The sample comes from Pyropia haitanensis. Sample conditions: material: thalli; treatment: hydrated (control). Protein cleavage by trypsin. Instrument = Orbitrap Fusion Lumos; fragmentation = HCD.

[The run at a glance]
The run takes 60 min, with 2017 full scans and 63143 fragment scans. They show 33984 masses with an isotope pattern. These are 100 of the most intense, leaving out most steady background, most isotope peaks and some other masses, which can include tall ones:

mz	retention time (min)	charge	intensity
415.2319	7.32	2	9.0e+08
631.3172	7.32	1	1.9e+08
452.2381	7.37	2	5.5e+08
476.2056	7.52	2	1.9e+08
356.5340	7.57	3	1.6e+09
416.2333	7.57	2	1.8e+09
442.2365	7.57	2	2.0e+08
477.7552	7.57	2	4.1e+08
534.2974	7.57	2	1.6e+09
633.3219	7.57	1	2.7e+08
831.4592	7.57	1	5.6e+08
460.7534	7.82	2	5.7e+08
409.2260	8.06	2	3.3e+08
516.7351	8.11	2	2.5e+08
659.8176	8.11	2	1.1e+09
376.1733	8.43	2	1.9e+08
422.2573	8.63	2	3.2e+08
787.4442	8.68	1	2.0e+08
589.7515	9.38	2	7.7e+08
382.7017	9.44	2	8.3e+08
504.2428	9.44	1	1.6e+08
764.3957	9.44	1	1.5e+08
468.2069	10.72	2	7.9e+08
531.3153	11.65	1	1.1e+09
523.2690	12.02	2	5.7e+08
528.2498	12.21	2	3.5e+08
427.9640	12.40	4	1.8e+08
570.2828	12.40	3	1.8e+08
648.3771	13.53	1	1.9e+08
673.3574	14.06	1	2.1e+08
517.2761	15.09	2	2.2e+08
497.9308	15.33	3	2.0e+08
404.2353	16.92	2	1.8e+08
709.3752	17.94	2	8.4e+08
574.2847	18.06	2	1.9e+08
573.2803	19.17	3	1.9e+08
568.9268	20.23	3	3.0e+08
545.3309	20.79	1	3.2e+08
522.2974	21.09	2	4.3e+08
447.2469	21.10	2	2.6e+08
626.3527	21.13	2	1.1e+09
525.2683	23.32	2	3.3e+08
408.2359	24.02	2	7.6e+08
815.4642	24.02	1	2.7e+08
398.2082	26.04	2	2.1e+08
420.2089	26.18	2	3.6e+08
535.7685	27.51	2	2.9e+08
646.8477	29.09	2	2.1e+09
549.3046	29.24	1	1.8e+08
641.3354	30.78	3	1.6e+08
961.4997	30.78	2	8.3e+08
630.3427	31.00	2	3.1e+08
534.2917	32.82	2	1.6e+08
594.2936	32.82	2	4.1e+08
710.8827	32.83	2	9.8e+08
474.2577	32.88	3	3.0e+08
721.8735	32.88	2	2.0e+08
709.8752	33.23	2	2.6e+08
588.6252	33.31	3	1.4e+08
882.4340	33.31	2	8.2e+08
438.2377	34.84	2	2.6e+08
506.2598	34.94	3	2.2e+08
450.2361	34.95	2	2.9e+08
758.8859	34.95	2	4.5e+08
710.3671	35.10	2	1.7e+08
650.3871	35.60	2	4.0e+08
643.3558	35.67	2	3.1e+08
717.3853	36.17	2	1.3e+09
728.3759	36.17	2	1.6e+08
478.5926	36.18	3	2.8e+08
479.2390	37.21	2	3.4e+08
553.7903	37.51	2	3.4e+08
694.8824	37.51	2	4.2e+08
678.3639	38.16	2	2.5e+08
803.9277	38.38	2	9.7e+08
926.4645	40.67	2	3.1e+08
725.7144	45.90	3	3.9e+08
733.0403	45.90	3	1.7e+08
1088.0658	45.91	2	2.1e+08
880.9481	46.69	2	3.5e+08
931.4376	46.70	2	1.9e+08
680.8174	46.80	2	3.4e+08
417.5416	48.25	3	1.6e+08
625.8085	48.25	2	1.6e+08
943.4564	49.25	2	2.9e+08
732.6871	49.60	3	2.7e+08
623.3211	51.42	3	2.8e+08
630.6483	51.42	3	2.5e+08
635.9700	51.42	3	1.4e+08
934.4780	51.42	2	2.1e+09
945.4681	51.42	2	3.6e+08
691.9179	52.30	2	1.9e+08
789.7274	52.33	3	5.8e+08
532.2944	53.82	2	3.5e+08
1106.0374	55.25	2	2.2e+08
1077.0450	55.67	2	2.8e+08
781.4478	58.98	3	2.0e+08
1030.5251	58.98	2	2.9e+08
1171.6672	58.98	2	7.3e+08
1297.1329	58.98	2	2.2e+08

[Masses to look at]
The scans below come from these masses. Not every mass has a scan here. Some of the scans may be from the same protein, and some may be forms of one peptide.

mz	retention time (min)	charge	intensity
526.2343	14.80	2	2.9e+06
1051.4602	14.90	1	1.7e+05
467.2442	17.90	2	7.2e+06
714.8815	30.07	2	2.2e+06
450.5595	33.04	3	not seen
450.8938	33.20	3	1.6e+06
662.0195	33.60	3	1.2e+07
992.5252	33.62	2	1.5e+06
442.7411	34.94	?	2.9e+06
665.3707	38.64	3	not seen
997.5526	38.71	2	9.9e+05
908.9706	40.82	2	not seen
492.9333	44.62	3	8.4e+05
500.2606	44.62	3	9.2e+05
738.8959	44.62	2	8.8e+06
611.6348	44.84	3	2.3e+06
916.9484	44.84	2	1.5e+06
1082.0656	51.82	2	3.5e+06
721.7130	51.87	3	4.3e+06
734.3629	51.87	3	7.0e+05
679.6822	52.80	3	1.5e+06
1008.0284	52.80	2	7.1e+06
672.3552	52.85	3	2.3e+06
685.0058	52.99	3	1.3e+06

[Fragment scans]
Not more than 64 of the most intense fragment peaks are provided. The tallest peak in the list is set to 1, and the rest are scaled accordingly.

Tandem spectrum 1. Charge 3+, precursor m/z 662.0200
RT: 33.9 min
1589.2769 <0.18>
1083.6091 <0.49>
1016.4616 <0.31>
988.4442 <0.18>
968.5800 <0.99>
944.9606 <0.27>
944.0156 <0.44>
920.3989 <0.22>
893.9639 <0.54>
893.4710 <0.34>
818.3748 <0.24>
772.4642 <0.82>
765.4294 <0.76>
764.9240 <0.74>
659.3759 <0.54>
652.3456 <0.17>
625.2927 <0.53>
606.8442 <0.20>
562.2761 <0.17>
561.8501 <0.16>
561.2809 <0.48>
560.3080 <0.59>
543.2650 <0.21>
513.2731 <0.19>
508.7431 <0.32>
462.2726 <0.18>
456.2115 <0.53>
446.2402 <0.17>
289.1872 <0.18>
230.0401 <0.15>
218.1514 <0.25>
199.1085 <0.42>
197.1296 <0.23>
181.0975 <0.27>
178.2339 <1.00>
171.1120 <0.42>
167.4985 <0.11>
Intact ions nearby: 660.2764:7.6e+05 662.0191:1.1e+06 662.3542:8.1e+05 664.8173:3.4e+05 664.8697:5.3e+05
Fragment matches: 171.11 a2, 181.10 b2-H2O, 197.13 internal PV, 199.11 b2, 218.15 y2, 289.19 y3, 446.24 internal PGYK, 456.21 b5, 508.74 b10²⁺, 560.31 y6, 659.38 y7, 764.92 y15²⁺, 765.43 y15²⁺ iso1, 772.46 y8, 893.47 y18²⁺, 968.58 y10, 1016.46 b10, 1083.61 y11
Peptide matches:
1. PTAGEPGYKDPVLVAEAAAK 90%
From: Uncharacterized protein (I4F81_011908, A0ACC3CGY7, Pyropia yezoensis)

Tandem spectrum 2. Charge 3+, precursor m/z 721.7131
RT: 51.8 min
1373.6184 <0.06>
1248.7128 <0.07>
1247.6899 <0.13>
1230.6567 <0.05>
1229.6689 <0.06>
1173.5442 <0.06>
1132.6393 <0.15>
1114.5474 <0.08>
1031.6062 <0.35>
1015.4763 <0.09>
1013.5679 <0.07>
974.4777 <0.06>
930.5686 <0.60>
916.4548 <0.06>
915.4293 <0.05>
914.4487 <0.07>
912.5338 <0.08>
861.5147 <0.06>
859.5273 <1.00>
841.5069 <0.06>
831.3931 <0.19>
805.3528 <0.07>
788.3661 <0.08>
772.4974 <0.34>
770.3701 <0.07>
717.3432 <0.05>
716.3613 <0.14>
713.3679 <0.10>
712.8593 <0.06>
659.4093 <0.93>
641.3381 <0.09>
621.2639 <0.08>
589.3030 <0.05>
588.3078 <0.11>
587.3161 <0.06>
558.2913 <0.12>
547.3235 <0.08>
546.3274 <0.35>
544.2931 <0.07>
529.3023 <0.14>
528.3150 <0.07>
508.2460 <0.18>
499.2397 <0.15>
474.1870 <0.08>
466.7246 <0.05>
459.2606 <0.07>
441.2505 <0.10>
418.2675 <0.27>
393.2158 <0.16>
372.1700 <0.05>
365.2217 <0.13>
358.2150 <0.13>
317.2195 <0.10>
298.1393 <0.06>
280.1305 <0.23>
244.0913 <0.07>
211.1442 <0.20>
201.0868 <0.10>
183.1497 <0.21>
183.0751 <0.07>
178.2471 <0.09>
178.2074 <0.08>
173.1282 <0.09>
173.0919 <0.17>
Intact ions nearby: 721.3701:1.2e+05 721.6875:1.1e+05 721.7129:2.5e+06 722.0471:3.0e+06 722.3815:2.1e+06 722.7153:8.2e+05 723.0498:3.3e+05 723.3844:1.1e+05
Fragment matches: 173.09 a2, 183.08 b2-H2O, 183.15 internal PL-CO, 201.09 b2, 211.14 internal PL, 244.09 internal QD, 280.13 b3-H2O, 298.14 b3, 317.22 y3, 358.22 internal PLF, 393.22 b4-H2O, 418.27 y4, 459.26 internal PLFT, 474.19 internal TEQD, 528.32 y5-H2O, 529.30 y5-NH3, 546.33 y5, 558.29 b5, 588.31 internal PLFTE, 641.34 b6-H2O, 659.41 y6, 716.36 internal PLFTEQ, 770.37 b7-H2O, 772.50 y7, 841.51 y8-H2O, 859.53 y8, 916.45 b8, 930.57 y9, 1031.61 y10, 1132.64 y11, 1229.67 y12-H2O, 1230.66 y12-NH3, 1247.69 y12, 1373.62 b13-H2O
Peptide matches:
1. EAPLFTEQDTTASILQTGIK 99%
From: Uncharacterized protein (I4F81_006437, A0ACC3C0N1, Pyropia yezoensis)

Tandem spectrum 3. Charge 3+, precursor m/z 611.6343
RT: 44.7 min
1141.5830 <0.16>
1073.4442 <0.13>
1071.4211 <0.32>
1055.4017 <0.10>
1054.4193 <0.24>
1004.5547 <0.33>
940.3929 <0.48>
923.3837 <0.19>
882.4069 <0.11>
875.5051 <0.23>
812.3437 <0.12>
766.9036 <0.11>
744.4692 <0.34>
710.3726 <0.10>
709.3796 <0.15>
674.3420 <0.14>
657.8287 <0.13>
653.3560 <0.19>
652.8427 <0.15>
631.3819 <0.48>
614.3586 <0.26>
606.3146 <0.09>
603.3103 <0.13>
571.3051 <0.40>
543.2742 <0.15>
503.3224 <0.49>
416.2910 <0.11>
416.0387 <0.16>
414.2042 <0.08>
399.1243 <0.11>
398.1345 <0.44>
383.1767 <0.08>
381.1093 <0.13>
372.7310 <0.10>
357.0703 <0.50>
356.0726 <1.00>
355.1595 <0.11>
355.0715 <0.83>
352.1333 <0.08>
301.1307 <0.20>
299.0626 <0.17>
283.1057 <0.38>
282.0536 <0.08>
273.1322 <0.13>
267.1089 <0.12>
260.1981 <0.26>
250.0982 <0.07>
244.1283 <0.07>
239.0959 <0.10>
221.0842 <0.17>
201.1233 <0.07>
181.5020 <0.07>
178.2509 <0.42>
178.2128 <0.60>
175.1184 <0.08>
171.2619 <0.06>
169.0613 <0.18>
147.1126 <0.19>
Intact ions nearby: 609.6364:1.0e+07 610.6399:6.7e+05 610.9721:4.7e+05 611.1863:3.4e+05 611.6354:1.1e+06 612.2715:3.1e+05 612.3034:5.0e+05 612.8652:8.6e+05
Fragment matches: 147.11 y1, 169.06 b2-H2O, 244.13 internal SGV, 260.20 y2, 267.11 internal HE, 283.11 b3-H2O, 301.13 internal YH, 372.73 y7²⁺, 398.13 b4-H2O, 399.12 b4-NH3, 416.29 y4, 503.32 y5, 571.31 y10²⁺, 614.36 y6-NH3, 631.38 y6, 652.84 y11²⁺, 709.38 y12²⁺, 744.47 y7, 766.90 y13²⁺, 875.51 y8, 940.39 b8-H2O, 1004.55 y9, 1071.42 b9-H2O, 1141.58 y10
Peptide matches:
1. EGNDLYHEMIQSGVIK 99%
From: Uncharacterized protein (I4F81_006437, A0ACC3C0N1, Pyropia yezoensis)

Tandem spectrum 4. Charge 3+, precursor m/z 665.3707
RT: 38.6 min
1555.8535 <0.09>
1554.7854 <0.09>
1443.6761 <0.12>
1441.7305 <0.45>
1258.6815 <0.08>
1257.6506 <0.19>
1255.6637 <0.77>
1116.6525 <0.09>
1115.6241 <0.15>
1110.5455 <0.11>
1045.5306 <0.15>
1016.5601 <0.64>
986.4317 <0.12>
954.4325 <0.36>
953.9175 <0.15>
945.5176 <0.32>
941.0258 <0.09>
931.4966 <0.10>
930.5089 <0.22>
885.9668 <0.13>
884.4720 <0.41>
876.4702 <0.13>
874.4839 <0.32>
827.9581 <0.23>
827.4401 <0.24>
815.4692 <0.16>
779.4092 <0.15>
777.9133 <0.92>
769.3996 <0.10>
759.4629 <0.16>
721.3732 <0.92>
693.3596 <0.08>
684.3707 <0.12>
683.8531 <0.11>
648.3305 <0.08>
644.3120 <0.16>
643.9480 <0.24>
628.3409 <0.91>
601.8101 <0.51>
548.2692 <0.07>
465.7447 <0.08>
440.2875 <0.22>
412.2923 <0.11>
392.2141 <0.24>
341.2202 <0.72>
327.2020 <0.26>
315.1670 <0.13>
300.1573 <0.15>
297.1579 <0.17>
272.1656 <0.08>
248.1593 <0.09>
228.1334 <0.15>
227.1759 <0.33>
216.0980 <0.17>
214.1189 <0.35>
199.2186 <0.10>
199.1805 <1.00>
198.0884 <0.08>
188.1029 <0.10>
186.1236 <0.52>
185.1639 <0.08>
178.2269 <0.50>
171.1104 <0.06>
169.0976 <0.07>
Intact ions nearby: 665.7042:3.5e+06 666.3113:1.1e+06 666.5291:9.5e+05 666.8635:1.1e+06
Fragment matches: 186.12 internal NV-CO, 199.18 a2, 214.12 internal NV, 227.18 b2, 228.13 internal IN, 248.16 y2, 300.16 internal IGE, 327.20 internal INV, 341.22 b3, 392.21 y4, 412.29 a4, 440.29 b4, 465.74 y9²⁺, 628.34 y12²⁺, 683.85 y13-H2O²⁺, 721.37 y14²⁺, 769.40 y15-NH3²⁺, 777.91 y15²⁺, 815.47 y8, 827.44 y16²⁺, 884.47 y17²⁺, 930.51 y9, 941.03 y18²⁺, 1045.53 y10, 1255.66 y12, 1441.73 y14, 1554.79 y15
Peptide matches:
1. IINVIGEPIDDRGPIGSTK 99%
From: Uncharacterized protein (I4F81_006437, A0ACC3C0N1, Pyropia yezoensis)

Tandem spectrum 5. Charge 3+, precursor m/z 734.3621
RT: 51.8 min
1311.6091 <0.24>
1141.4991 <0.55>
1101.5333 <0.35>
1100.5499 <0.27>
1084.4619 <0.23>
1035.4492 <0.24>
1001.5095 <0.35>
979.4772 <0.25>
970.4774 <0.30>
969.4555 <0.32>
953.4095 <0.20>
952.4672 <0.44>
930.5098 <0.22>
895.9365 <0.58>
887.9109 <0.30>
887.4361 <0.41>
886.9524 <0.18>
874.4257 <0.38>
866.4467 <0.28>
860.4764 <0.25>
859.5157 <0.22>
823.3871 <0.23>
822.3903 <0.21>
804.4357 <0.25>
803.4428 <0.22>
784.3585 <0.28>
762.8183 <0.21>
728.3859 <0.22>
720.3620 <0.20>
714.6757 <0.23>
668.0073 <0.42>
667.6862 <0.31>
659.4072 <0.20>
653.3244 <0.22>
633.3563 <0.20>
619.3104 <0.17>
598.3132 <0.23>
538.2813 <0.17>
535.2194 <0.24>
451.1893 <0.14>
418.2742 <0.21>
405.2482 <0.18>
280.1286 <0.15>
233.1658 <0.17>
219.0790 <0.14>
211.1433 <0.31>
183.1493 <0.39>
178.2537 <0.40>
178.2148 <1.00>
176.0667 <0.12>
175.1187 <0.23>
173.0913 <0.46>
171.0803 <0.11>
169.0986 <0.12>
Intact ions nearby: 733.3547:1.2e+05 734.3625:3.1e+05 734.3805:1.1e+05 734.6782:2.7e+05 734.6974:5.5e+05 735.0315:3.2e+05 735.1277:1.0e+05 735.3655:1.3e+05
Fragment matches: 173.09 a2, 280.13 b3-H2O, 418.27 y4, 659.41 y6, 822.39 y15²⁺, 859.52 y8, 895.94 y16²⁺, 952.47 y17²⁺
Peptide matches:
1. EAPLFTEQDTTASILQTGIK, carrying a calcium ion in place of two protons (+37.947 Da) at an undetermined site 40%
From: Uncharacterized protein (I4F81_006437, A0ACC3C0N1, Pyropia yezoensis), if the peptide is right

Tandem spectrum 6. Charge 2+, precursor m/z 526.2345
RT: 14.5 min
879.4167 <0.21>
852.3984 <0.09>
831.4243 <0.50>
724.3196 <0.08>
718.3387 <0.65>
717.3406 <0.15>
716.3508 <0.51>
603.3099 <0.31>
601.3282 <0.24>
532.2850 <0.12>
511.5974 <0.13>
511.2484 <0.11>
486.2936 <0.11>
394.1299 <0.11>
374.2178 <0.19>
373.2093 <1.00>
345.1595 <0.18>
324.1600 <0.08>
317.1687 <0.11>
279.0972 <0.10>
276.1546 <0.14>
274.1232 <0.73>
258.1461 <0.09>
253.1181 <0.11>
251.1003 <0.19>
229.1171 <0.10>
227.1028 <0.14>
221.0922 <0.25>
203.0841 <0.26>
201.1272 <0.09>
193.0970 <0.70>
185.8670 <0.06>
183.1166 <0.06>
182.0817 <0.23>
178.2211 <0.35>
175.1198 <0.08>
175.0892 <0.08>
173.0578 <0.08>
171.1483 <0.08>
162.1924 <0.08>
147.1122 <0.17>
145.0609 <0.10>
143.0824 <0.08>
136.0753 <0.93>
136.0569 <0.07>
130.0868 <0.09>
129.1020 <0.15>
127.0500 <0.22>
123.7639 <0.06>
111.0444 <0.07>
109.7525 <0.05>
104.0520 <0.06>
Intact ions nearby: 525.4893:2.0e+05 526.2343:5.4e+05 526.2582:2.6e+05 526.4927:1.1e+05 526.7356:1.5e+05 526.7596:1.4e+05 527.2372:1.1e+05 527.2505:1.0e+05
Fragment matches: 129.10 y1-H2O, 130.09 y1-NH3, 136.08 imm(Y), 145.06 a2, 147.11 y1, 173.06 b2, 258.15 y2-H2O, 276.15 y2, 373.21 y3, 486.29 y4, 601.33 y5, 716.35 y6, 879.42 y7
Peptide matches:
1. GDYDDIPEK 99%
From: Uncharacterized protein (I4F81_006437, A0ACC3C0N1, Pyropia yezoensis)

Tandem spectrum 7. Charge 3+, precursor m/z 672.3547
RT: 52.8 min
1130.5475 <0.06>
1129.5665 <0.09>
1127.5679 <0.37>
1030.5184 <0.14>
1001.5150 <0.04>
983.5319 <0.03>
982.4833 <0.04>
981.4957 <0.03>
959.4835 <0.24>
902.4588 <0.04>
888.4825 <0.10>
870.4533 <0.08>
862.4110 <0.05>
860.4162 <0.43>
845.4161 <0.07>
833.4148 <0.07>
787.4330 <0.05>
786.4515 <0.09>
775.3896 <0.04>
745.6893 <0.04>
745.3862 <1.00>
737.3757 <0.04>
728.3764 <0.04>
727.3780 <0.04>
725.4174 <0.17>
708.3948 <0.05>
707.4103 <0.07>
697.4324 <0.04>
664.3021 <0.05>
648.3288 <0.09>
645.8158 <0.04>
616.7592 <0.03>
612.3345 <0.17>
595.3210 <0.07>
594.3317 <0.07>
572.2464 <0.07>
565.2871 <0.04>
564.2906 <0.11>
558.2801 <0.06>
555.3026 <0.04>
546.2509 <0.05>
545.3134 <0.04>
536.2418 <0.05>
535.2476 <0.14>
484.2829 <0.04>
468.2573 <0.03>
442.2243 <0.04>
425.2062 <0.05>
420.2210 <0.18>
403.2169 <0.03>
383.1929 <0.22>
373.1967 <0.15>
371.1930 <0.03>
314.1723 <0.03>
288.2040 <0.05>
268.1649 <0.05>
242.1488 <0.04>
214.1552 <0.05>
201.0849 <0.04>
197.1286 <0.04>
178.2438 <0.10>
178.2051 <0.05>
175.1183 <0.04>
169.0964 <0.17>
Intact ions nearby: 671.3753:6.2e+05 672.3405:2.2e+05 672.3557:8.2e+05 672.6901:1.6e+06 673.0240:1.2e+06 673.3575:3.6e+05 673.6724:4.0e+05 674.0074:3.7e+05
Fragment matches: 169.10 internal PA, 175.12 y1, 201.08 internal AE, 214.16 a2, 242.15 b2, 268.16 internal PAV, 314.17 internal IAE, 371.19 internal AELG, 373.20 y7²⁺, 383.19 internal PAVD, 420.22 y4, 425.21 b4-NH3, 442.22 b4, 535.25 y5, 564.29 y11²⁺, 594.33 b6-H2O, 612.33 b6, 645.82 y12²⁺, 648.33 y6, 707.41 b7-H2O, 708.39 b7-NH3, 725.42 b7, 727.38 y7-H2O, 745.39 y7, 860.42 y8, 888.48 b8, 959.48 y9, 1030.52 y10, 1127.57 y11
Peptide matches:
1. QIAELGIYPAVDPLDSASR 99%
From: Uncharacterized protein (I4F81_006437, A0ACC3C0N1, Pyropia yezoensis)

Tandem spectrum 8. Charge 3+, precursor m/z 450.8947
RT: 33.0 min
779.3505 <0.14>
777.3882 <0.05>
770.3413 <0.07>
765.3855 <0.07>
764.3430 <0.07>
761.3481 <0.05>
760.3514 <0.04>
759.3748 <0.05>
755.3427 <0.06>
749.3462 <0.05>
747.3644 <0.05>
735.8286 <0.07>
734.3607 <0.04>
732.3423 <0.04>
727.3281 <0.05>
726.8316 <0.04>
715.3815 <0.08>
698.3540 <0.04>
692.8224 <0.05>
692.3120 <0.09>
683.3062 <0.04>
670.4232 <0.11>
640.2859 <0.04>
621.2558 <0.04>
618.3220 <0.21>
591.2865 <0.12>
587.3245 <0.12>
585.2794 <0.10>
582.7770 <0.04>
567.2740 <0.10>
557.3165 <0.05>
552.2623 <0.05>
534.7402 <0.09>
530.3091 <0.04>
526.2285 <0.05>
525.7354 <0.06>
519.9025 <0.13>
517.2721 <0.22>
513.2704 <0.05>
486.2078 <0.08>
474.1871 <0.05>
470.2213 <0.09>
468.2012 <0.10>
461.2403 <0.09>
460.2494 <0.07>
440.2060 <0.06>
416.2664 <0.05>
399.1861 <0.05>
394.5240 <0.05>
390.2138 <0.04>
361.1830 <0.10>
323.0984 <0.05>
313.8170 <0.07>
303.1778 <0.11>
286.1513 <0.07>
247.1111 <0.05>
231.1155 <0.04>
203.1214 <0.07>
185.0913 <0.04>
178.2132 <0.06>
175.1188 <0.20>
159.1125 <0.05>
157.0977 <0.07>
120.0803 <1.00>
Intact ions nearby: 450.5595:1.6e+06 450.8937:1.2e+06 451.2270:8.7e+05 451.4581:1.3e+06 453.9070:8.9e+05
Fragment matches: 120.08 imm(F), 157.10 internal GV, 175.12 y1, 286.15 y2-H2O, 361.18 y3, 460.25 y4, 468.20 b5-H2O, 486.21 b5, 517.27 y5, 567.27 b6-H2O, 585.28 b6, 618.32 y6, 732.34 b7, 747.36 y7-H2O, 765.39 y7
Peptide matches:
1. HGGFSVFTGVGER picked at isotope +1 99%
From: Uncharacterized protein (I4F81_006437, A0ACC3C0N1, Pyropia yezoensis)

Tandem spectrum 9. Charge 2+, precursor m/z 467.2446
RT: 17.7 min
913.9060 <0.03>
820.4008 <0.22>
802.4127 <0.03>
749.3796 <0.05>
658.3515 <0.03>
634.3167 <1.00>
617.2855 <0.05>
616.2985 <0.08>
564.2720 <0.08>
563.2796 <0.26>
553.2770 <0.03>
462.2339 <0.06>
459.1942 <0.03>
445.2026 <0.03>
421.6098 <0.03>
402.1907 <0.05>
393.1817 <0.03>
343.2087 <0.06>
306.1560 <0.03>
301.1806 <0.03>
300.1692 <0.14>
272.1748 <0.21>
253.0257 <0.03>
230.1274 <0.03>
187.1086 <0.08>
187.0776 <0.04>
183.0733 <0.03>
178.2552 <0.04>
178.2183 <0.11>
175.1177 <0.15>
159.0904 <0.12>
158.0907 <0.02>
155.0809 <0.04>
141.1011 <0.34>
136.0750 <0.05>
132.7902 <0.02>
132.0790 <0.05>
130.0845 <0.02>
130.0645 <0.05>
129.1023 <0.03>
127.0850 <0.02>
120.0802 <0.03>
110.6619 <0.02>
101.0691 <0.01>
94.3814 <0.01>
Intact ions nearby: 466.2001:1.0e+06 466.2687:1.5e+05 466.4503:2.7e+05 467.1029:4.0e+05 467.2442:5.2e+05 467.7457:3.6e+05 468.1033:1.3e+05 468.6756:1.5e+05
Fragment matches: 158.09 y1-NH3, 159.09 imm(W), 175.12 y1, 272.17 a2, 300.17 b2, 343.21 a3, 402.19 y7-NH3²⁺, 445.20 y4-NH3, 462.23 y4, 563.28 y5, 616.30 y6-H2O, 617.29 y6-NH3, 634.32 y6, 820.40 y7
Peptide matches:
1. LWATSAER 99%
From: Uncharacterized protein (I4F81_007707, A0ACC3C4T2, Pyropia yezoensis)

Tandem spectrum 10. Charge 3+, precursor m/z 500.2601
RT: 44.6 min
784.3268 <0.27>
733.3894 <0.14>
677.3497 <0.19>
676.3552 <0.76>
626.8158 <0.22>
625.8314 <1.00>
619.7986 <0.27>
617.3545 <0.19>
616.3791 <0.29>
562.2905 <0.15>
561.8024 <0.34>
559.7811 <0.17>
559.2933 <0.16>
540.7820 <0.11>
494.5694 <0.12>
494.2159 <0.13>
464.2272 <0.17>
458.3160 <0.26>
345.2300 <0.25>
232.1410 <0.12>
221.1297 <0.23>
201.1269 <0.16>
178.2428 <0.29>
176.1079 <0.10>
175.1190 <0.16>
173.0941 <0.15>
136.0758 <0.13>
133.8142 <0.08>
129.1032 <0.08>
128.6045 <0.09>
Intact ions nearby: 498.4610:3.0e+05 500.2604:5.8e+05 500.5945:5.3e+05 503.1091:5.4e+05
Fragment matches: 175.12 y1, 221.13 a2, 232.14 y2, 345.23 y3, 458.32 y4, 561.80 y11²⁺, 616.38 y6, 625.83 y12²⁺, 676.36 y13²⁺, 784.33 b7
Peptide matches:
1. FTQANAEVSALLGR + a sodium ion in place of a proton (+21.982 Da) (site open) 90%
From: Uncharacterized protein (I4F81_006437, A0ACC3C0N1, Pyropia yezoensis)

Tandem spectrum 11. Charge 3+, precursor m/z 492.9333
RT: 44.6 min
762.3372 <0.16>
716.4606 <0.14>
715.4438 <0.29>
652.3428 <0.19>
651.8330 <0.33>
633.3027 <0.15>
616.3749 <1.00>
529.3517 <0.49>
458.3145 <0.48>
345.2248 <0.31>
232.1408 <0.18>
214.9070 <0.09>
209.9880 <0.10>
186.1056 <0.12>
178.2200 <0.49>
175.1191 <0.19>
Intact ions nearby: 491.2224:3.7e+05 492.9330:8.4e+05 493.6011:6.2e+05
Compared with scan 10, this peptide measures about 21.98 Da lighter. Shared peaks include scan 10's y1, y2, y3, y4 and y6. Moved by the same mass: that scan's b7 to 762.34.
Fragment matches: 175.12 y1, 232.14 y2, 345.22 y3, 458.31 y4, 529.35 y5, 616.37 y6, 633.30 b6, 715.44 y7, 762.34 b7
Peptide matches:
1. FTQANAEVSALLGR 99%
From: Uncharacterized protein (I4F81_006437, A0ACC3C0N1, Pyropia yezoensis)

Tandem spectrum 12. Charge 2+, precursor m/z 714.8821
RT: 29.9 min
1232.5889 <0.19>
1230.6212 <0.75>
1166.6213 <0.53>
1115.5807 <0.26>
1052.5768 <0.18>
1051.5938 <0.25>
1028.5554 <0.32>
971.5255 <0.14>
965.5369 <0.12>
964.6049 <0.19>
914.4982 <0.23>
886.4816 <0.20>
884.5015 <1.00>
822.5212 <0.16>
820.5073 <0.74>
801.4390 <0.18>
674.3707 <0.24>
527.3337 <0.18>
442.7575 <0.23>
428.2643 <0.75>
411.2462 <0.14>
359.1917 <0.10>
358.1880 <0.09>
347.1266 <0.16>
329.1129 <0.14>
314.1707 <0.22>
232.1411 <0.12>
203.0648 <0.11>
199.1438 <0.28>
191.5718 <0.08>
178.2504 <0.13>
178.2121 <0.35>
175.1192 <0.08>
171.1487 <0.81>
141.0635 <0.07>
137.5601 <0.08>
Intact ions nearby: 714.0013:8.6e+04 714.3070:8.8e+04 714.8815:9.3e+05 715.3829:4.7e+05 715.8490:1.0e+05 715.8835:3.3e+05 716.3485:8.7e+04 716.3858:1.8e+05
Fragment matches: 171.15 a2, 175.12 y1, 199.14 b2, 203.06 internal DS, 232.14 y2, 314.17 b3, 428.26 y4, 442.76 y8²⁺, 527.33 y5, 674.37 y6, 820.51 y8-CH4SO, 884.50 y8, 971.53 y9, 1028.56 y10, 1051.59 y11-CH4SO, 1115.58 y11, 1166.62 y12-CH4SO, 1230.62 y12
Peptide matches:
1. VVDSGSPIM[Oxidation]VPVGR 99%
From: Uncharacterized protein (I4F81_006437, A0ACC3C0N1, Pyropia yezoensis)

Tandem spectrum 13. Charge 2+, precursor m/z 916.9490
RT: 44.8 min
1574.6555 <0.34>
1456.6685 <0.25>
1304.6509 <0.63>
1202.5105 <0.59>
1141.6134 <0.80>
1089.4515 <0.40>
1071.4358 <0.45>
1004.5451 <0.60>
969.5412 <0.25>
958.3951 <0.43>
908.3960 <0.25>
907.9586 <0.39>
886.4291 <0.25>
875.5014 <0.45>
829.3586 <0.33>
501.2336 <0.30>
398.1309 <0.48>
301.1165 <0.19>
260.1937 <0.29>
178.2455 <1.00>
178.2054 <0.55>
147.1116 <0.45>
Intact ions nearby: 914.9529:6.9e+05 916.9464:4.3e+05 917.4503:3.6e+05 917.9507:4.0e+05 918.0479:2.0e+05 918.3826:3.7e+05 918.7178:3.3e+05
The same neutral mass as scan 3, at another charge and at about the same time. The peaks in common include that scan's y1, y2, y8 and y9.
Fragment matches: 147.11 y1, 260.19 y2, 301.12 b3, 398.13 b4-H2O, 829.36 b7, 875.50 y8, 907.96 prec-H2O²⁺, 958.40 b8, 1004.55 y9, 1071.44 b9-H2O, 1089.45 b9, 1141.61 y10, 1202.51 b10, 1304.65 y11
Peptide matches:
1. EGNDLYHEMIQSGVIK 99%
From: Uncharacterized protein (I4F81_006437, A0ACC3C0N1, Pyropia yezoensis)

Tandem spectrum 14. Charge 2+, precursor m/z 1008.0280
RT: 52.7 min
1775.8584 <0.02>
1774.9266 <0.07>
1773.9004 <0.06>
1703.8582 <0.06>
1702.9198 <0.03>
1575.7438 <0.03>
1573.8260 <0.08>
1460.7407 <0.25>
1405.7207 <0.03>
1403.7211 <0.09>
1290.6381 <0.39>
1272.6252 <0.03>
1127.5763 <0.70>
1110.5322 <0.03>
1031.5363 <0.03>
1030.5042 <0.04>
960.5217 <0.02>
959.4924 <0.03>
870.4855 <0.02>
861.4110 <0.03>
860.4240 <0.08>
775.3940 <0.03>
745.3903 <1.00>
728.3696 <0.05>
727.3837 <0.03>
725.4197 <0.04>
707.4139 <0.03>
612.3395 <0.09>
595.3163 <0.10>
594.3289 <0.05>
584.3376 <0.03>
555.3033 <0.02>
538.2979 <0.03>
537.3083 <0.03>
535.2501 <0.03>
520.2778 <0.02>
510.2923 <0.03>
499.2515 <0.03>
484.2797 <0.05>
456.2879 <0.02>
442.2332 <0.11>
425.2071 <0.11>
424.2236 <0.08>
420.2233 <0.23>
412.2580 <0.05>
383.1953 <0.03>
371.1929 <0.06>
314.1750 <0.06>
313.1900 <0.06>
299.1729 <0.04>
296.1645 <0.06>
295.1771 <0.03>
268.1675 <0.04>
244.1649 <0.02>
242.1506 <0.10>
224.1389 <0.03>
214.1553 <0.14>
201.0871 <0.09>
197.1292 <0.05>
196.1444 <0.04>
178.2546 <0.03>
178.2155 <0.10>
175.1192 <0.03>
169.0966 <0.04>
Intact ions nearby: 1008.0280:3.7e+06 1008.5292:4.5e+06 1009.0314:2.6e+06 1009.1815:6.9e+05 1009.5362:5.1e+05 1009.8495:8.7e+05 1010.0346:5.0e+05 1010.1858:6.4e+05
The same neutral mass as scan 7, in a different charge state and at about the same time. Shared peaks include that scan's y1, y4, y5, y7, y8, y9, y10 and y11.
Fragment matches: 169.10 internal PA, 175.12 y1, 201.09 internal AE, 214.16 a2, 224.14 b2-H2O, 242.15 b2, 268.17 internal PAV, 295.18 b3-H2O, 296.16 b3-NH3, 313.19 b3, 314.18 internal IAE, 371.19 internal AELG, 383.20 internal PAVD, 420.22 y4, 424.22 b4-H2O, 425.21 b4-NH3, 442.23 b4, 535.25 y5, 537.31 b5-H2O, 594.33 b6-H2O, 595.32 b6-NH3, 612.34 b6, 707.41 b7-H2O, 725.42 b7, 727.38 y7-H2O, 728.37 y7-NH3, 745.39 y7, 860.42 y8, 870.49 b8-H2O, 959.49 y9, 1030.50 y10, 1110.53 y11-NH3, 1127.58 y11, 1272.63 y12-H2O, 1290.64 y12, 1403.72 y13, 1460.74 y14, 1573.83 y15, 1773.90 y17
Peptide matches:
1. QIAELGIYPAVDPLDSASR 99%
From: Uncharacterized protein (I4F81_006437, A0ACC3C0N1, Pyropia yezoensis)

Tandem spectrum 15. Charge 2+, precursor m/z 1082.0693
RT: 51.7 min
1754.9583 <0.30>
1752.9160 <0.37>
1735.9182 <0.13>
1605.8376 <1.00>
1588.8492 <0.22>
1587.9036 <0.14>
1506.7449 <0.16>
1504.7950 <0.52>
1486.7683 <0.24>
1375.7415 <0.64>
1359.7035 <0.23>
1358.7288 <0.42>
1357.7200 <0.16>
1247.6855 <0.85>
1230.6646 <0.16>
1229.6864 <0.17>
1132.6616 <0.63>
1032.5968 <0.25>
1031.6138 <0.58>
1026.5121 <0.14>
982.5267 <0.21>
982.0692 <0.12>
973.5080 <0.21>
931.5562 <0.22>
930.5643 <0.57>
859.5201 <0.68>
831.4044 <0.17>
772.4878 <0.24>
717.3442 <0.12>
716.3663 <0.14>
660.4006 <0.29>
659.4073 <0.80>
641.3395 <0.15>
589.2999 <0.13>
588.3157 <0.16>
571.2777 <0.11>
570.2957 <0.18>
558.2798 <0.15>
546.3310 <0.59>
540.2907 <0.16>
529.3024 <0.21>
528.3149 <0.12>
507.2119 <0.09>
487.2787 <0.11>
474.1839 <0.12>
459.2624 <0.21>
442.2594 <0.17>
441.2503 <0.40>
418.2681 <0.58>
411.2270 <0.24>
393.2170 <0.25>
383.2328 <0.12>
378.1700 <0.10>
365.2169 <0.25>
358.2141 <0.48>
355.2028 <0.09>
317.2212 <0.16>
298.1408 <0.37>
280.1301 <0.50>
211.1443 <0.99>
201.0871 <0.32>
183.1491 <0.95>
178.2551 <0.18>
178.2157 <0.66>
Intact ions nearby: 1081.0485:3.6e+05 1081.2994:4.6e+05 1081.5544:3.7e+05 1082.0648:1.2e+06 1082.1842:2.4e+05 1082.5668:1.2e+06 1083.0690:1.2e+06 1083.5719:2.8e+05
The same neutral mass as scan 2, in a different charge state and at about the same time. The peaks in common include scan 2's y5, y6, y7, y8, y9, y10, y11 and y12.
Fragment matches: 183.15 internal PL-CO, 201.09 b2, 211.14 internal PL, 280.13 b3-H2O, 298.14 b3, 317.22 y3, 358.21 internal PLF, 378.17 internal FTE, 383.23 a4, 393.22 b4-H2O, 411.23 b4, 418.27 y4, 459.26 internal PLFT, 474.18 internal TEQD, 528.31 y5-H2O, 529.30 y5-NH3, 540.29 b5-H2O, 546.33 y5, 641.34 b6-H2O, 659.41 y6, 716.37 internal PLFTEQ, 772.49 y7, 859.52 y8, 930.56 y9, 973.51 y18-NH3²⁺, 1031.61 y10, 1132.66 y11, 1229.69 y12-H2O, 1230.66 y12-NH3, 1247.69 y12, 1357.72 y13-H2O, 1358.73 y13-NH3, 1375.74 y13, 1486.77 y14-H2O, 1504.80 y14, 1605.84 y15, 1752.92 y16
Peptide matches:
1. EAPLFTEQDTTASILQTGIK 99%
From: Uncharacterized protein (I4F81_006437, A0ACC3C0N1, Pyropia yezoensis)

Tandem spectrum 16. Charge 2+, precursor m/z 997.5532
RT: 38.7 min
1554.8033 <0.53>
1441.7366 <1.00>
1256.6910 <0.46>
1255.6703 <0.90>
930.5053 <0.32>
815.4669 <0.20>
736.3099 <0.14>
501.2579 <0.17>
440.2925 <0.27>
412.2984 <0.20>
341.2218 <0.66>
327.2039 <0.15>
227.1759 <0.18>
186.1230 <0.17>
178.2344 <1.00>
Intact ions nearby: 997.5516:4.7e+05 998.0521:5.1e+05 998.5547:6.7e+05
The same neutral mass as scan 4, in a different charge state and at about the same time. The peaks in common include scan 4's b2, b3, b4, y8, y9, y12, y14 and y15.
Fragment matches: 227.18 b2, 327.20 internal INV, 341.22 b3, 440.29 b4, 815.47 y8, 930.51 y9, 1255.67 y12, 1441.74 y14, 1554.80 y15
Peptide matches:
1. IINVIGEPIDDRGPIGSTK 90%
From: Uncharacterized protein (I4F81_006437, A0ACC3C0N1, Pyropia yezoensis)

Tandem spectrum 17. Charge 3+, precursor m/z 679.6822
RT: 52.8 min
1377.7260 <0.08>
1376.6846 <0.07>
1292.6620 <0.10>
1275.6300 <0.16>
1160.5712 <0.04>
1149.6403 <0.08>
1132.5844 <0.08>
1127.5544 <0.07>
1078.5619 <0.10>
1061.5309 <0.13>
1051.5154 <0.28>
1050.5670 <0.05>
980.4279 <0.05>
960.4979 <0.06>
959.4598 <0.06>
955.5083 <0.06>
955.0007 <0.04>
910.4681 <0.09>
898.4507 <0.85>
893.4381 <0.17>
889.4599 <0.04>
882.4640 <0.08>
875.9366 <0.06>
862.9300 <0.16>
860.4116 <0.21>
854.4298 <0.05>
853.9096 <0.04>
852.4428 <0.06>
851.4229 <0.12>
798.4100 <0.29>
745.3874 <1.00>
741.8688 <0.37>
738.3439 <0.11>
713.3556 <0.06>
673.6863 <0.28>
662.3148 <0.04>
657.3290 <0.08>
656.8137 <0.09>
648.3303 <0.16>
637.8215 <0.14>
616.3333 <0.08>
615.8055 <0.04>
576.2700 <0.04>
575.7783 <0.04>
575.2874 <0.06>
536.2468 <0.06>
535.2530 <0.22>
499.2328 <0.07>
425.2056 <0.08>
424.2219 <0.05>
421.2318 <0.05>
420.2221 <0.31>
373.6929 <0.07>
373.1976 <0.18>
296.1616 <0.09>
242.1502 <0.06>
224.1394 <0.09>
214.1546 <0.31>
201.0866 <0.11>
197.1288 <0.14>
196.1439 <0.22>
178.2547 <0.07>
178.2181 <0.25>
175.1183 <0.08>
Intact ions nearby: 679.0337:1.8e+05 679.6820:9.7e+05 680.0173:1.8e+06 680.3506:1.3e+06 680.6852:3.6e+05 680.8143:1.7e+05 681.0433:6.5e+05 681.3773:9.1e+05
Fragment matches: none
Peptide matches: unassigned

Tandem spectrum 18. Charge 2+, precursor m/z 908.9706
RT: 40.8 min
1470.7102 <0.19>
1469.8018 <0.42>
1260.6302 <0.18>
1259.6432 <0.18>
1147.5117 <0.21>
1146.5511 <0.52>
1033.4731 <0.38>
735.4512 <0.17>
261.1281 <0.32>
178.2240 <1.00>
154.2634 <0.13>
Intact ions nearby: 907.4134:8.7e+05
Fragment matches: 261.13 b2, 1033.47 y9, 1146.55 y10, 1259.64 y11
Peptide matches:
1. M[Oxidation]LSPLILGDEHYAVSR 90%
From: Uncharacterized protein (I4F81_006437, A0ACC3C0N1, Pyropia yezoensis)

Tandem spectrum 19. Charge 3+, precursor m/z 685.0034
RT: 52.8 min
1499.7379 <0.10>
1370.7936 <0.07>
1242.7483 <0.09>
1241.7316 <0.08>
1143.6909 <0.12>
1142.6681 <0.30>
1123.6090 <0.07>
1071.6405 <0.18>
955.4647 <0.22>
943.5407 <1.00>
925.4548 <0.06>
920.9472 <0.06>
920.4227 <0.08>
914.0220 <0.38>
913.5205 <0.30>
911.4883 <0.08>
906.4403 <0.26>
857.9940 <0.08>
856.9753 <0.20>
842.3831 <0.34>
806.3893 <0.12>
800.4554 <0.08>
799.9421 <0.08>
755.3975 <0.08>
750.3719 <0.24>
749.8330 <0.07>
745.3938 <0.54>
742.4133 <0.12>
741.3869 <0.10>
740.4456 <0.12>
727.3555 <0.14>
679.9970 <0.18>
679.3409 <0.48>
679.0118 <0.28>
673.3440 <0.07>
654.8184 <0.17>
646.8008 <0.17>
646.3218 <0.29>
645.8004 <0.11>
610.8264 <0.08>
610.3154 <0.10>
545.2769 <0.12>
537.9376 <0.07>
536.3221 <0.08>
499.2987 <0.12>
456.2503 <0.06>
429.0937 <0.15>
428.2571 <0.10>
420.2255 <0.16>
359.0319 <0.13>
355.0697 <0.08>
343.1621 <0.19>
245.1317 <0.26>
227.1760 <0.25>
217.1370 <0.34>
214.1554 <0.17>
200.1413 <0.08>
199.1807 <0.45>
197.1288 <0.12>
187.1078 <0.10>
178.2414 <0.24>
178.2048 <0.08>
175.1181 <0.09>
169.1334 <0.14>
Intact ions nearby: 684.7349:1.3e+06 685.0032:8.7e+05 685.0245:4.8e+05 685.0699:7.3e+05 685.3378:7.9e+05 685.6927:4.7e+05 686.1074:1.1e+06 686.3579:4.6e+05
Fragment matches: 175.12 y1, 214.16 a2, 420.23 y4, 679.01 prec-H2O³⁺, 679.34 prec-NH3³⁺, 745.39 y7, 749.83 y14²⁺, 806.39 y15²⁺, 906.44 y17²⁺
Peptide matches:
1. QIAELGIYPAVDPLDSASR and a calcium ion in place of two protons (+37.947 Da), position not fixed by the fragments 30%
From: Uncharacterized protein (I4F81_006437, A0ACC3C0N1, Pyropia yezoensis), if the peptide is right

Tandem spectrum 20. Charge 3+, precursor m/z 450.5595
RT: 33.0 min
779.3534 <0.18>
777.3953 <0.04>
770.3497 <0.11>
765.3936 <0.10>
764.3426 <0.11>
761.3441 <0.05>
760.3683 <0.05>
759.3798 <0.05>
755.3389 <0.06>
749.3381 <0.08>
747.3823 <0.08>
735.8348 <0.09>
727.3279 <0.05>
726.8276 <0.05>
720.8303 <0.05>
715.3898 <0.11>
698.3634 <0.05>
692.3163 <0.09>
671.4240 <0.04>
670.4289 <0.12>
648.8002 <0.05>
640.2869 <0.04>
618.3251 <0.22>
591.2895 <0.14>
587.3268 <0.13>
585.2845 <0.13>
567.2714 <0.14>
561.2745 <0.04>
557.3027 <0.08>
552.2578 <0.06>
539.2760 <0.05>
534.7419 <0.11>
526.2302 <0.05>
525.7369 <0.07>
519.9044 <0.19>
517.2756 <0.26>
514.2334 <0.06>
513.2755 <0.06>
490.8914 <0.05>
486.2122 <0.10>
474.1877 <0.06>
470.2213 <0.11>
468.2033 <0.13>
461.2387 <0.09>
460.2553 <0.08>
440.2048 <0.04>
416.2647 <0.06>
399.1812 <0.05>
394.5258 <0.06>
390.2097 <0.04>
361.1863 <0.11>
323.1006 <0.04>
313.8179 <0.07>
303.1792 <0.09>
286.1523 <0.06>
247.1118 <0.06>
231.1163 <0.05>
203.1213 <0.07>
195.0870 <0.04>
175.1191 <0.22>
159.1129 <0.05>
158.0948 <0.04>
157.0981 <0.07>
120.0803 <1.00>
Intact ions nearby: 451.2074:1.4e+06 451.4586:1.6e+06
Fragment matches: 120.08 imm(F), 157.10 internal GV, 158.09 y1-NH3, 175.12 y1, 195.09 b2, 286.15 y2-H2O, 361.19 y3, 399.18 b4, 460.26 y4, 468.20 b5-H2O, 486.21 b5, 517.28 y5, 567.27 b6-H2O, 585.28 b6, 618.33 y6, 747.38 y7-H2O, 765.39 y7
Peptide matches:
1. HGGFSVFTGVGER 99%
From: Uncharacterized protein (I4F81_006437, A0ACC3C0N1, Pyropia yezoensis)

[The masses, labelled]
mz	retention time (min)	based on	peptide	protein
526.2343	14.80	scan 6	GDYDDIPEK	Uncharacterized protein (A0ACC3C0N1)
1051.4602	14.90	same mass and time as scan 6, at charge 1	GDYDDIPEK	Uncharacterized protein (A0ACC3C0N1)
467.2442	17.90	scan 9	LWATSAER	Uncharacterized protein (A0ACC3C4T2)
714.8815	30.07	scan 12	VVDSGSPIM[Oxidation]VPVGR	Uncharacterized protein (A0ACC3C0N1)
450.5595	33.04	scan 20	HGGFSVFTGVGER	Uncharacterized protein (A0ACC3C0N1)
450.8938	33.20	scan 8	HGGFSVFTGVGER picked at isotope +1	Uncharacterized protein (A0ACC3C0N1)
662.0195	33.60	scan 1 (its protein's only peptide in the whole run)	PTAGEPGYKDPVLVAEAAAK	Uncharacterized protein (A0ACC3CGY7) (rests on one peptide)
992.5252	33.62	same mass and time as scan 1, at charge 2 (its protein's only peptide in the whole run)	PTAGEPGYKDPVLVAEAAAK	Uncharacterized protein (A0ACC3CGY7) (rests on one peptide)
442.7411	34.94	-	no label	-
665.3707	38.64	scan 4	IINVIGEPIDDRGPIGSTK	Uncharacterized protein (A0ACC3C0N1)
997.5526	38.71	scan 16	IINVIGEPIDDRGPIGSTK	Uncharacterized protein (A0ACC3C0N1)
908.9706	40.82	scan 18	M[Oxidation]LSPLILGDEHYAVSR	Uncharacterized protein (A0ACC3C0N1)
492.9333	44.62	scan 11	FTQANAEVSALLGR	Uncharacterized protein (A0ACC3C0N1)
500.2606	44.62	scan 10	FTQANAEVSALLGR with a sodium ion in place of a proton (+21.982 Da); the site is not settled	Uncharacterized protein (A0ACC3C0N1)
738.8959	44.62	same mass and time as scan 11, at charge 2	FTQANAEVSALLGR	Uncharacterized protein (A0ACC3C0N1)
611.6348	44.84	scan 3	EGNDLYHEMIQSGVIK	Uncharacterized protein (A0ACC3C0N1)
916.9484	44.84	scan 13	EGNDLYHEMIQSGVIK	Uncharacterized protein (A0ACC3C0N1)
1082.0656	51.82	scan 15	EAPLFTEQDTTASILQTGIK	Uncharacterized protein (A0ACC3C0N1)
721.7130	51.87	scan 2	EAPLFTEQDTTASILQTGIK	Uncharacterized protein (A0ACC3C0N1)
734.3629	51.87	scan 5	EAPLFTEQDTTASILQTGIK plus a calcium ion in place of two protons (+37.947 Da), site not determined (only a guess)	Uncharacterized protein (A0ACC3C0N1), if the peptide is right
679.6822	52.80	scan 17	no label	-
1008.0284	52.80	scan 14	QIAELGIYPAVDPLDSASR	Uncharacterized protein (A0ACC3C0N1)
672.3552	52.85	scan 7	QIAELGIYPAVDPLDSASR	Uncharacterized protein (A0ACC3C0N1)
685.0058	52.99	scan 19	QIAELGIYPAVDPLDSASR, carrying a calcium ion in place of two protons (+37.947 Da) at an undetermined site (only a guess)	Uncharacterized protein (A0ACC3C0N1), if the peptide is right

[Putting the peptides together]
- Scans 2, 3, 4, 6, 7, 8, 10, 11, 12, 13, 14, 15, 16, 18 and 20: 9 peptides of Uncharacterized protein (I4F81_006437, A0ACC3C0N1, Pyropia yezoensis). These scans cover residues 158-171, 177-195, 202-221, 260-272, 275-290, 344-357, 421-455 and 530-538 of its 564 residues. Scans 5 and 19 may belong here too.